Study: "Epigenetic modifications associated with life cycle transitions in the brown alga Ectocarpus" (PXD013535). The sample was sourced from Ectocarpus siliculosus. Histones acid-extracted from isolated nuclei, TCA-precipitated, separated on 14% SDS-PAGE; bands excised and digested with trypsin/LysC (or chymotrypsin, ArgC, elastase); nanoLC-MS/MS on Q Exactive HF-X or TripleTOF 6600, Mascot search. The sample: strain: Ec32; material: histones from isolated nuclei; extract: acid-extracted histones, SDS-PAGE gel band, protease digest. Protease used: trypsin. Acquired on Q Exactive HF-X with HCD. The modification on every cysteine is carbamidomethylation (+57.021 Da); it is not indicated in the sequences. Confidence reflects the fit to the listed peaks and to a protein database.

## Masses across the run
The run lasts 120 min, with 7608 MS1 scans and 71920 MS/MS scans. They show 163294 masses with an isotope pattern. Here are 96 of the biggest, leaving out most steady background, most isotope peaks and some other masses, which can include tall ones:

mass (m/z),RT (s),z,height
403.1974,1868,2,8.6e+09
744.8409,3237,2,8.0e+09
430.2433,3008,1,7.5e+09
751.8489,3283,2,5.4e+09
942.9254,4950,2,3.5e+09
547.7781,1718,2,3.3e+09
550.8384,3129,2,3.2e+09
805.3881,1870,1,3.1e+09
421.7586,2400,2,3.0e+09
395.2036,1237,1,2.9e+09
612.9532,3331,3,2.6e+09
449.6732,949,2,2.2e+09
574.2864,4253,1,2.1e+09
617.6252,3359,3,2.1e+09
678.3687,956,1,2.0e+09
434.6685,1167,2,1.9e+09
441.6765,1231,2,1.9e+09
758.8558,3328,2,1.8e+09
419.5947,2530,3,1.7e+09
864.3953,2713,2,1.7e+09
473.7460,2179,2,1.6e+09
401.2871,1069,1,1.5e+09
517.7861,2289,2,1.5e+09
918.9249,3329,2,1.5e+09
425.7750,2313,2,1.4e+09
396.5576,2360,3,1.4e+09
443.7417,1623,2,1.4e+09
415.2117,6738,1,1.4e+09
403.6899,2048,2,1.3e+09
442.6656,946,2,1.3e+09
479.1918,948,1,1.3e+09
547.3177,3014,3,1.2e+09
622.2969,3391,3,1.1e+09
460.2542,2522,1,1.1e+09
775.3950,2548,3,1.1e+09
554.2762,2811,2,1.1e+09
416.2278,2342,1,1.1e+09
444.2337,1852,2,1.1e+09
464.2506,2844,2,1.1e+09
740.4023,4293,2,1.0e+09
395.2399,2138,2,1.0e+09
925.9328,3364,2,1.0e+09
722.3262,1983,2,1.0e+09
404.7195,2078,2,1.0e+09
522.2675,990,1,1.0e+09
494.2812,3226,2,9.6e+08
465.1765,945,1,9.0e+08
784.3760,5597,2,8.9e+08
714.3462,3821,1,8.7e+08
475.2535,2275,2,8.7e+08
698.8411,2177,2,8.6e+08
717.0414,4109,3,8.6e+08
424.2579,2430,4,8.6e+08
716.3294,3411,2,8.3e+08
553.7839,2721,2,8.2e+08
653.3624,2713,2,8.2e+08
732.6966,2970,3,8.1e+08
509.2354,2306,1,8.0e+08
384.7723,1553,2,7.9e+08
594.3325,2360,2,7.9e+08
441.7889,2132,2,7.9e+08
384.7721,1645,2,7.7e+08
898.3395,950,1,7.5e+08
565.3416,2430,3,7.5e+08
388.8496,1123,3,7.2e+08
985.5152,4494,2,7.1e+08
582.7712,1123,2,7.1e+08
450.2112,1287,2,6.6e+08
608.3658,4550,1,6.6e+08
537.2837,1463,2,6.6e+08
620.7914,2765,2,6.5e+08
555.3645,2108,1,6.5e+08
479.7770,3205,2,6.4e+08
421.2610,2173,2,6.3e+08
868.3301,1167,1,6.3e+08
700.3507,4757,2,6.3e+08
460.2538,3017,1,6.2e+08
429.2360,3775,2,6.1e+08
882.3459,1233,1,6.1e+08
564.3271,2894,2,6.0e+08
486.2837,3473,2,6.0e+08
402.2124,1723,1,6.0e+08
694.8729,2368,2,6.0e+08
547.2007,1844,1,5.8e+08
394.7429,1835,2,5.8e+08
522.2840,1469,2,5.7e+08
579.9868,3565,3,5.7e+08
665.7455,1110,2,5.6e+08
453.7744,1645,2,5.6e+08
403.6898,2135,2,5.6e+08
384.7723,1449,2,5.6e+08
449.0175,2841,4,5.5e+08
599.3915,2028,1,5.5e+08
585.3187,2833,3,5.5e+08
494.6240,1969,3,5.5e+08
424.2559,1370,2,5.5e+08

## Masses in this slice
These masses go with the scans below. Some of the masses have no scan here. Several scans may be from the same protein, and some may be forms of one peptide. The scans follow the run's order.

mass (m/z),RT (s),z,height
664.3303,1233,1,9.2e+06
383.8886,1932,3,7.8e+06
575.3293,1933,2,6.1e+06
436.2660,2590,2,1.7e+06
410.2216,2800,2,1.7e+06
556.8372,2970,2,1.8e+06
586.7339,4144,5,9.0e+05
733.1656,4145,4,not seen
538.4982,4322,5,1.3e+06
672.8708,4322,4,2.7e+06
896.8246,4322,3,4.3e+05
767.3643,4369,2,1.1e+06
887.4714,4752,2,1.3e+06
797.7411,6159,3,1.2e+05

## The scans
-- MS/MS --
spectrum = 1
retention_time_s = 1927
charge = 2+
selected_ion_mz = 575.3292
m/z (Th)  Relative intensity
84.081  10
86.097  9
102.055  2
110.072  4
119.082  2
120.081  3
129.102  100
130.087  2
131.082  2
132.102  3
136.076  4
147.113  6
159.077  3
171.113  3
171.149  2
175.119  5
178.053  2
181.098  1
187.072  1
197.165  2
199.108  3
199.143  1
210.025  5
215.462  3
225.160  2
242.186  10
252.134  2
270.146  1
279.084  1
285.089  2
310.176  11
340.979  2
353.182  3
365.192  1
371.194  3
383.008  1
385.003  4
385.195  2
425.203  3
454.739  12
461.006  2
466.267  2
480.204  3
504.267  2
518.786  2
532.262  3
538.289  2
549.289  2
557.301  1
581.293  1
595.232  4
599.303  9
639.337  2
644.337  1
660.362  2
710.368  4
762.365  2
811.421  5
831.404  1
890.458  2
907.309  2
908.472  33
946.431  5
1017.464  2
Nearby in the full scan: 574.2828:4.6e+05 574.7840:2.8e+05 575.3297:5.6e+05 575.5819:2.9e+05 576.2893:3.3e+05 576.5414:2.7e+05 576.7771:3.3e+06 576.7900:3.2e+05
Marked peaks: y1 147.11; y2 310.18; y3 425.20; y4 538.29; y5 639.34; y6 710.37; y7 811.42; y8 908.47; y8++ 454.74; y9++ 518.79; b2 242.19; y1-H2O 129.10; y1-NH3 130.09; y8-H2O 890.46; b2-NH3 225.16; int. PTA-H2O 252.13; int. PTA 270.15; int. PTAT 371.19; int. PTATID 599.30; immonium K-NH3 84.08; immonium L/I 86.10; immonium Y 136.08
Best candidate: LKPTATIDYK (confidence 0.99)
From: Small ribosomal subunit protein bS18c (rps18, D1J7B6)

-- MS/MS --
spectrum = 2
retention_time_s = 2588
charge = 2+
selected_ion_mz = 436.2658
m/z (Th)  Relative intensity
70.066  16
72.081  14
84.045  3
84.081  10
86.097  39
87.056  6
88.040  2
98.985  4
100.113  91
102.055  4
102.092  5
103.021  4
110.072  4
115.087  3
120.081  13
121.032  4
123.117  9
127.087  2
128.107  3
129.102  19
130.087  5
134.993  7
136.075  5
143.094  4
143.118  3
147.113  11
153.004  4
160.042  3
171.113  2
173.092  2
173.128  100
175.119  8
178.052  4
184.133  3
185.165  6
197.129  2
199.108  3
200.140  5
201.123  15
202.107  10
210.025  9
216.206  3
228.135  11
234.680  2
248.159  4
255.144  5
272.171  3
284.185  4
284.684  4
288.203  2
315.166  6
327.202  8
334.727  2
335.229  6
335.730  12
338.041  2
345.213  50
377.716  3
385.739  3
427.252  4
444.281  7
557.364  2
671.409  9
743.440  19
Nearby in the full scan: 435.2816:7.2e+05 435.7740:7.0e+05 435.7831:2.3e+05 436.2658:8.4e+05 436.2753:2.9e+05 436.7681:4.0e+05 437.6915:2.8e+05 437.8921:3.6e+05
Marked peaks: y1 147.11; y2 248.16; y3 345.21; y4 444.28; y5 557.36; y6 671.41; b2 201.12; b3 315.17; y1-H2O 129.10; y1-NH3 130.09; y3-H2O 327.20; a2 173.13; int. PT-CO 171.11; int. VP 197.13; int. PT 199.11; int. IN-CO 200.14; int. IN 228.14; immonium P 70.07; immonium V 72.08; immonium K-NH3 84.08; immonium L/I 86.10; immonium N 87.06
Best candidate: SINLVPTK (confidence 0.98)
From: 50S ribosomal protein L10 (PSRP, D8LTB2)

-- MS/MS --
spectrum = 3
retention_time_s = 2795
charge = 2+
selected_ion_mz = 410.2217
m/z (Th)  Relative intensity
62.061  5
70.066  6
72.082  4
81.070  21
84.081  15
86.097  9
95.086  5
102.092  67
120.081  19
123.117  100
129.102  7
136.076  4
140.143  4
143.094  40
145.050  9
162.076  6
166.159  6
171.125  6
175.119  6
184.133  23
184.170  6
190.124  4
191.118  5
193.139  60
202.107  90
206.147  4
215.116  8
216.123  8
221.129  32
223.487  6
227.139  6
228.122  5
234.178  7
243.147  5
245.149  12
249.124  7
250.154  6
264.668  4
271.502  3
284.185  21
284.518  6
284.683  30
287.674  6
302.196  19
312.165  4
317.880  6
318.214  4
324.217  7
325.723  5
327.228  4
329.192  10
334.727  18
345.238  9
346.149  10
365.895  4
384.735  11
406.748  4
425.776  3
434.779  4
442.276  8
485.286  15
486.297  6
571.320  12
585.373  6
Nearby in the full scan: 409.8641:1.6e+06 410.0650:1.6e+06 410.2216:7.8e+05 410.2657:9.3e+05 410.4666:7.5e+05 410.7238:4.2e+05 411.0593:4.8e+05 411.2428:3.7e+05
Marked peaks: y1 175.12; y3 329.19; y4 442.28; y5 571.32; b2 249.12; y2-NH3 215.12; y3-NH3 312.17; a2 221.13; immonium P 70.07; immonium L/I 86.10; immonium F 120.08
Best candidate: TFELPGR (confidence 0.90)
From: Dienelactone hydrolase domain-containing protein (Esi_0056_0053, D8LPY2)

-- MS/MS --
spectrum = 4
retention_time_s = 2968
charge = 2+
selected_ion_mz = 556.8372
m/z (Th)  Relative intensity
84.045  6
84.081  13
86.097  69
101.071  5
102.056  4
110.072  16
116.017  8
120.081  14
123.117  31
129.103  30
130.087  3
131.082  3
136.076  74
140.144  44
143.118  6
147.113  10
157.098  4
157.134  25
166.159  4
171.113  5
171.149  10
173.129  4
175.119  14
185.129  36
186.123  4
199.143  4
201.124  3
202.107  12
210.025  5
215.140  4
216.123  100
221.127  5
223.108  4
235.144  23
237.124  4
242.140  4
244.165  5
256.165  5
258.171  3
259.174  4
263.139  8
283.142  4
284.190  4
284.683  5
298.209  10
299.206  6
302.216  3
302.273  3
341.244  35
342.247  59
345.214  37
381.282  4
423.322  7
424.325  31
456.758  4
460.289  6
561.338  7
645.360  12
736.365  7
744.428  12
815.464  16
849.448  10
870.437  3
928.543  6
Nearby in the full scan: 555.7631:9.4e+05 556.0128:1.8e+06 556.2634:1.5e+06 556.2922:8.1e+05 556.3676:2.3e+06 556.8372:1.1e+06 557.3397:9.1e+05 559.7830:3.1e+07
Marked peaks: y1 147.11; y3 345.21; y6 645.36; y7 744.43; y8 815.46; y9 928.54; b2 185.13; y1-H2O 129.10; y1-NH3 130.09; a2 157.13; int. AIA 256.17; immonium K-NH3 84.08; immonium L/I 86.10
Best candidate: LAIAVNSVPTK (confidence 0.99)
From: 50S ribosomal protein L10 (PSRP, D8LTB2)

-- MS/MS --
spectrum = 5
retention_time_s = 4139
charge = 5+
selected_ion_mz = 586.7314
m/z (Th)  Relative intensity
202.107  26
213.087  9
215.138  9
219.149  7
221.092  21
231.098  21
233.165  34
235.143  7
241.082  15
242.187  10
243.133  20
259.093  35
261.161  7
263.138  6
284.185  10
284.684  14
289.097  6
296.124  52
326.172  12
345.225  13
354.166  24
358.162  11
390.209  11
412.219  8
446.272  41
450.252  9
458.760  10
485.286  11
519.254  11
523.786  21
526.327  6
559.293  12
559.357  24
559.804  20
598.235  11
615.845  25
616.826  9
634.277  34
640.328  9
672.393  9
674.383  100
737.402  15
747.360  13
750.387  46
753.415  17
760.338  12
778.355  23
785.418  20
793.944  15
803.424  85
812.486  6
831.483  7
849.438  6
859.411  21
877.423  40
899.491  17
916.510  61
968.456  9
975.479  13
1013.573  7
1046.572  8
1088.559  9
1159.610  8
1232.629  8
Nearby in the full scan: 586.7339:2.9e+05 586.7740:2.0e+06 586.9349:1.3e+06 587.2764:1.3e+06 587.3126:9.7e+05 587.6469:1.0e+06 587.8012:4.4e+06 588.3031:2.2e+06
Marked peaks: y8 899.49; y8++ 450.25; y9 1046.57; y9++ 523.79; y11++ 615.85; y12++ 672.39; b2 242.19; b13++ 737.40; b14++ 793.94
Best candidate: LKPTATIDYKQVDILLAFSTEHGKIK (confidence 0.90)
From: Small ribosomal subunit protein bS18c (rps18, D1J7B6)
Probable second peptide in the scan: FLPDKAIDLIDEGSAR (3+), giving b2 261.16; y4 390.21; y5 519.25; y6 634.28; y7 747.36; y9 975.48; b9 1013.57; y10 1088.56

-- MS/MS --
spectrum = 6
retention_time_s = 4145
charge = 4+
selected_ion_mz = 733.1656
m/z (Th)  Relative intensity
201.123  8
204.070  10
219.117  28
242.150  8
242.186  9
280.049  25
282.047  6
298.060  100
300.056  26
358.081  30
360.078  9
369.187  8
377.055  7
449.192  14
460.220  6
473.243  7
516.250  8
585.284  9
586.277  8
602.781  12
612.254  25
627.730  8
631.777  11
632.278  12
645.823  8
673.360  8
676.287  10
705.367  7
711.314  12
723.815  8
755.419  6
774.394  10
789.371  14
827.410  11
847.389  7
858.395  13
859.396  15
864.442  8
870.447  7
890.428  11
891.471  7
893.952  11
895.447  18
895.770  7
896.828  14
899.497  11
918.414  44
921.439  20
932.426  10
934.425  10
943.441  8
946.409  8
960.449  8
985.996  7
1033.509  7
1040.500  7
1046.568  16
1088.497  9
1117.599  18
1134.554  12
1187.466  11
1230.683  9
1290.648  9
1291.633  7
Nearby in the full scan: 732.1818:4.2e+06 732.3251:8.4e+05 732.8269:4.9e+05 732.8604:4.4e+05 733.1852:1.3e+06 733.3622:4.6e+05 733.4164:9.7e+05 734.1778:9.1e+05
Same neutral mass as scan 5, in a different charge state and at about the same time. Shared peaks include scan 5's b2, y8 and y9.
Marked peaks: y8 899.50; y9 1046.57; y10 1117.60; y11 1230.68; y24+++ 896.83; b2 242.19
Best candidate: LKPTATIDYKQVDILLAFSTEHGKIK (confidence 0.60); anything else (confidence 0.40)
From: Small ribosomal subunit protein bS18c (rps18, D1J7B6), if the peptide is right

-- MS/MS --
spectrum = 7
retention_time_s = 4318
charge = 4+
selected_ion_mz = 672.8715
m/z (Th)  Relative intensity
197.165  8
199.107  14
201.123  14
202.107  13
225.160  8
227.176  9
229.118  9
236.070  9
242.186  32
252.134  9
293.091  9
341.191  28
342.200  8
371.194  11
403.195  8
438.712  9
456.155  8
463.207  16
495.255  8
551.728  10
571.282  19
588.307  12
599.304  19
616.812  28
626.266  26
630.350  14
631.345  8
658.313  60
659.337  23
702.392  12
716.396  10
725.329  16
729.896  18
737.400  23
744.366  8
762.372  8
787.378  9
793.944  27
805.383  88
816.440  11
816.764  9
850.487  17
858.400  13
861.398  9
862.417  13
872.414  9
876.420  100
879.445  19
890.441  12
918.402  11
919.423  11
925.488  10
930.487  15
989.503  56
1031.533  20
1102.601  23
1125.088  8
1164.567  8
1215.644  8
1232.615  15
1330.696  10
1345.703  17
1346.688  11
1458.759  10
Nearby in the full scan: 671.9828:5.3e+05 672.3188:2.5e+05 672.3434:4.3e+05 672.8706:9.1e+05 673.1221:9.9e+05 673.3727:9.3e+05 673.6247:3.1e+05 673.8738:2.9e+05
Against scan 5, the neutral mass is about 241.16 Da lighter. Shared peaks include scan 5's b2, b13++ and b14++. Moved by the same mass, divided by the ion's charge: scan 5's y8 to 658.31 (y6 here), y9++ to 403.20 (y7++ here), y11++ to 495.26 (y9++ here).
Marked peaks: y3 341.19; y5 571.28; y6 658.31; y7 805.38; y7++ 403.20; y8 876.42; y8++ 438.71; y9 989.50; y9++ 495.26; y12 1330.70; y20++ 1125.09; b2 242.19; b11++ 630.35; b13++ 737.40; b14++ 793.94; b15++ 850.49; y7-H2O 787.38; y8-H2O 858.40; b2-NH3 225.16; int. PT 199.11; int. ID-CO 201.12; int. IL 227.18; int. ID 229.12; int. DIL 342.20; int. PTAT 371.19; int. PTATID 599.30
Best candidate: LKPTATIDYKQVDILLAFSTEHGK (confidence 0.99)
From: Small ribosomal subunit protein bS18c (rps18, D1J7B6)

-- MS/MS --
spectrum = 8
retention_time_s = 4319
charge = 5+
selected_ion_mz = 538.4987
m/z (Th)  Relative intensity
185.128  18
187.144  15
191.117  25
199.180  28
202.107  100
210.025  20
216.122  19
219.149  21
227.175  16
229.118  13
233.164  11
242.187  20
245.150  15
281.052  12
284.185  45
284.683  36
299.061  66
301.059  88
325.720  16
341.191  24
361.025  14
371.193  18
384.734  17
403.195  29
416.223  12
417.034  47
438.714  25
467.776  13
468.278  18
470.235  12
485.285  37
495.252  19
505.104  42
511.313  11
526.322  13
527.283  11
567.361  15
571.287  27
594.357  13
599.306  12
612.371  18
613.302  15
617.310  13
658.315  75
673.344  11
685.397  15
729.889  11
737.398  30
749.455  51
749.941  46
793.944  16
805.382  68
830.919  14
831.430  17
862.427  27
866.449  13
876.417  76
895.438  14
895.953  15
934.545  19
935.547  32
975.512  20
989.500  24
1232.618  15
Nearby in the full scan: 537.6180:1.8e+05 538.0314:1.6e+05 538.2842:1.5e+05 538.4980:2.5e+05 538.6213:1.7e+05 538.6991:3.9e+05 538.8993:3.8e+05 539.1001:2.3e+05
Same neutral mass as scan 7, at another charge and at about the same time. The peaks in common include scan 7's y5, y6, y7, y7++, y8, y8++, y9 and y9++.
Marked peaks: y3 341.19; y4 470.24; y5 571.29; y6 658.32; y7 805.38; y7++ 403.20; y8 876.42; y8++ 438.71; y9 989.50; y9++ 495.25; b2 242.19; b6 612.37; b13++ 737.40; b14++ 793.94; b6-H2O 594.36; int. PTAT 371.19; int. PTATID 599.31
Best candidate: LKPTATIDYKQVDILLAFSTEHGK (confidence 0.90)
From: Small ribosomal subunit protein bS18c (rps18, D1J7B6)

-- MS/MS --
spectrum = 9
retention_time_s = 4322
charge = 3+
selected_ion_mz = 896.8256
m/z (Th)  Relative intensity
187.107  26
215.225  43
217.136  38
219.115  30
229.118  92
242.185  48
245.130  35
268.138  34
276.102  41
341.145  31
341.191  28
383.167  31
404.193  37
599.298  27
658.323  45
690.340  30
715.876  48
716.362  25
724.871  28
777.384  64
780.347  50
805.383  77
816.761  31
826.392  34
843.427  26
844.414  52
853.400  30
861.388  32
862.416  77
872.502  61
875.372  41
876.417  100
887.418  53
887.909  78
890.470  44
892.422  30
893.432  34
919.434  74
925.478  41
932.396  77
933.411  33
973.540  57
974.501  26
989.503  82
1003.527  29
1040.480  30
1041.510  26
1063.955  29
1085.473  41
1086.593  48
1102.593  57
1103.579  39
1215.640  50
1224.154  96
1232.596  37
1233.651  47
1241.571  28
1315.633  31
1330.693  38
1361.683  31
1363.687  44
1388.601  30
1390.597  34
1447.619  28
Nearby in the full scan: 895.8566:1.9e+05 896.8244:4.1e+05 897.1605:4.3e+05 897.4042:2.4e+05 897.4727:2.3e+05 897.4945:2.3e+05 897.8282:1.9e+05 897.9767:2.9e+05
The same neutral mass as scan 7, in a different charge state and at about the same time. The peaks in common include that scan's b2, y3, y6, y7, y8, y9 and y12.
Marked peaks: y3 341.19; y6 658.32; y7 805.38; y8 876.42; y9 989.50; y10 1102.59; y12 1330.69; y22++ 1224.15; b2 242.19; b9 1003.53; y2-NH3 187.11; y22-NH3++ 1215.64; int. PTATID 599.30
Best candidate: LKPTATIDYKQVDILLAFSTEHGK (confidence 0.90)
From: Small ribosomal subunit protein bS18c (rps18, D1J7B6)

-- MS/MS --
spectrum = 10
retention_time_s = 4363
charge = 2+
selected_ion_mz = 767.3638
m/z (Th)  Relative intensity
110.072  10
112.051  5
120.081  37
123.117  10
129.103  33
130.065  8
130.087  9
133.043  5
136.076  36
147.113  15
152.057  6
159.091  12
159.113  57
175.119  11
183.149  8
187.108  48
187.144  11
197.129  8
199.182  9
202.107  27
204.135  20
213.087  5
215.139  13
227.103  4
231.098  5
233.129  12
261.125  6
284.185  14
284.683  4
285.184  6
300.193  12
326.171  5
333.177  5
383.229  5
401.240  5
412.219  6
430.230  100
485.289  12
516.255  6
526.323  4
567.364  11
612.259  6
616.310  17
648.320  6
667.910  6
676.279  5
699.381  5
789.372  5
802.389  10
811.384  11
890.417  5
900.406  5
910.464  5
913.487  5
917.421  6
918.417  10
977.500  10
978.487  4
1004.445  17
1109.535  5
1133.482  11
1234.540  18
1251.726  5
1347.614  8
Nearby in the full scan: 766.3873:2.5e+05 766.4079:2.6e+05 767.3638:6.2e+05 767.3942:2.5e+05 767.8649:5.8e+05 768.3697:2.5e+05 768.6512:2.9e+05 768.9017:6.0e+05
Marked peaks: y1 147.11; y2 204.14; y3 333.18; y4 430.23; y5 616.31; y6 802.39; y7 917.42; y8 1004.45; y9 1133.48; y10 1234.54; y11 1347.61; b2 187.11; b3 300.19; b4 401.24; b8 918.42; y1-H2O 129.10; y1-NH3 130.09; y4-H2O 412.22; b4-H2O 383.23; b8-H2O 900.41; a2 159.11; int. LT-CO 187.14; int. LT-H2O 197.13; int. TE-H2O 213.09; int. LT 215.14; int. PE 227.10; int. TE 231.10; immonium W 159.09
Best candidate: SVLTESDWWPEGK (confidence 0.99)
From: Dienelactone hydrolase domain-containing protein (Esi_0056_0053, D8LPY2)

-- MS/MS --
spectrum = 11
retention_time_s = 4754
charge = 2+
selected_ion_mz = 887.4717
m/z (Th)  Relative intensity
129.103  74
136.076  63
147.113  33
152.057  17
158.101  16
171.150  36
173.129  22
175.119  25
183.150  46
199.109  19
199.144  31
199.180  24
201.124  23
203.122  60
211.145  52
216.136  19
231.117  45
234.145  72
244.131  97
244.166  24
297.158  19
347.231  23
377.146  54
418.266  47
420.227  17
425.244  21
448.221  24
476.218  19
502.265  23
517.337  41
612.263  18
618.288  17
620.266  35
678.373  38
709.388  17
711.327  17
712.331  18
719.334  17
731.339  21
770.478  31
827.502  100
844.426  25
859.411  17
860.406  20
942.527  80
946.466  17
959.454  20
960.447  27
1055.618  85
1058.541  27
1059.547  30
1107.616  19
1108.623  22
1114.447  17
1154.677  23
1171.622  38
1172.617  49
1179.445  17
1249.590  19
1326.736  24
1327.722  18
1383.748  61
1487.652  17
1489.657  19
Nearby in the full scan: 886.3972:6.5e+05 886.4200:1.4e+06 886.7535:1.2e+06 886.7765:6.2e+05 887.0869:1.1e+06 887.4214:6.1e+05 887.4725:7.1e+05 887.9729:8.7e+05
Marked peaks: y1 147.11; y2 234.15; y3 347.23; y4 418.27; y5 517.34; y8 770.48; y9 827.50; y10 942.53; y11 1055.62; y12 1154.68; y14 1326.74; y15 1383.75; b3 244.13; b5 448.22; b7 620.27; b8 719.33; y1-H2O 129.10; a3 216.14; a5 420.23; int. FGGD 377.15
Best candidate: SGVFGGDVLDGPGVVAISK (confidence 0.99)
From: 50S ribosomal protein L10 (PSRP, D8LTB2)

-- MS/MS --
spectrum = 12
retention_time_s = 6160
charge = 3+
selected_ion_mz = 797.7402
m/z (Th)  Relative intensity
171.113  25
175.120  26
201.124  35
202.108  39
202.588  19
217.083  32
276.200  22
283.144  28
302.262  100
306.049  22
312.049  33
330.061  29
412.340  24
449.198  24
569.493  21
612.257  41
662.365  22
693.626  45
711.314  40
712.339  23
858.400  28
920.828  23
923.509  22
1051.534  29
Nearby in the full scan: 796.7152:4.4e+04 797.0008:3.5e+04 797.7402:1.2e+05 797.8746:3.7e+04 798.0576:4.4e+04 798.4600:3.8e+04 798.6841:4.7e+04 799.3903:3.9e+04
Marked peaks: no assignments
Best candidate: no peptide assigned

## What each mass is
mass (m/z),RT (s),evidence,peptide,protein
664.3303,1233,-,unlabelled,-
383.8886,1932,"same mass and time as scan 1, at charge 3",LKPTATIDYK,rps18
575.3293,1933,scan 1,LKPTATIDYK,rps18
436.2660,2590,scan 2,SINLVPTK,PSRP
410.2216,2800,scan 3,TFELPGR,Dienelactone hydrolase domain-containing protein (D8LPY2)
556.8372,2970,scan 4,LAIAVNSVPTK,PSRP
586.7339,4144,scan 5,LKPTATIDYKQVDILLAFSTEHGKIK,rps18
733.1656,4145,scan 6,LKPTATIDYKQVDILLAFSTEHGKIK (uncertain),"rps18, if the peptide is right"
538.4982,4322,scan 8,LKPTATIDYKQVDILLAFSTEHGK,rps18
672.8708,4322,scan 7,LKPTATIDYKQVDILLAFSTEHGK,rps18
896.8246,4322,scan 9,LKPTATIDYKQVDILLAFSTEHGK,rps18
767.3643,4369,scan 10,SVLTESDWWPEGK,Dienelactone hydrolase domain-containing protein (D8LPY2)
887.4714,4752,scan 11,SGVFGGDVLDGPGVVAISK,PSRP
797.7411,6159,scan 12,unlabelled,-

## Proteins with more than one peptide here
- Scans 1, 5, 7, 8 and 9: 3 peptides of Small ribosomal subunit protein bS18c (rps18, D1J7B6). These scans cover residues 46-71 of its 107 residues. Scan 6 may belong here too.
- Scans 2, 4 and 11: 3 peptides of 50S ribosomal protein L10 (PSRP, D8LTB2). These scans cover residues 170-188, 199-209 and 213-220 of its 245 residues.
- Scans 3 and 10: 2 peptides of Dienelactone hydrolase domain-containing protein (Esi_0056_0053, D8LPY2). These scans cover residues 219-231 and 266-272 of its 294 residues.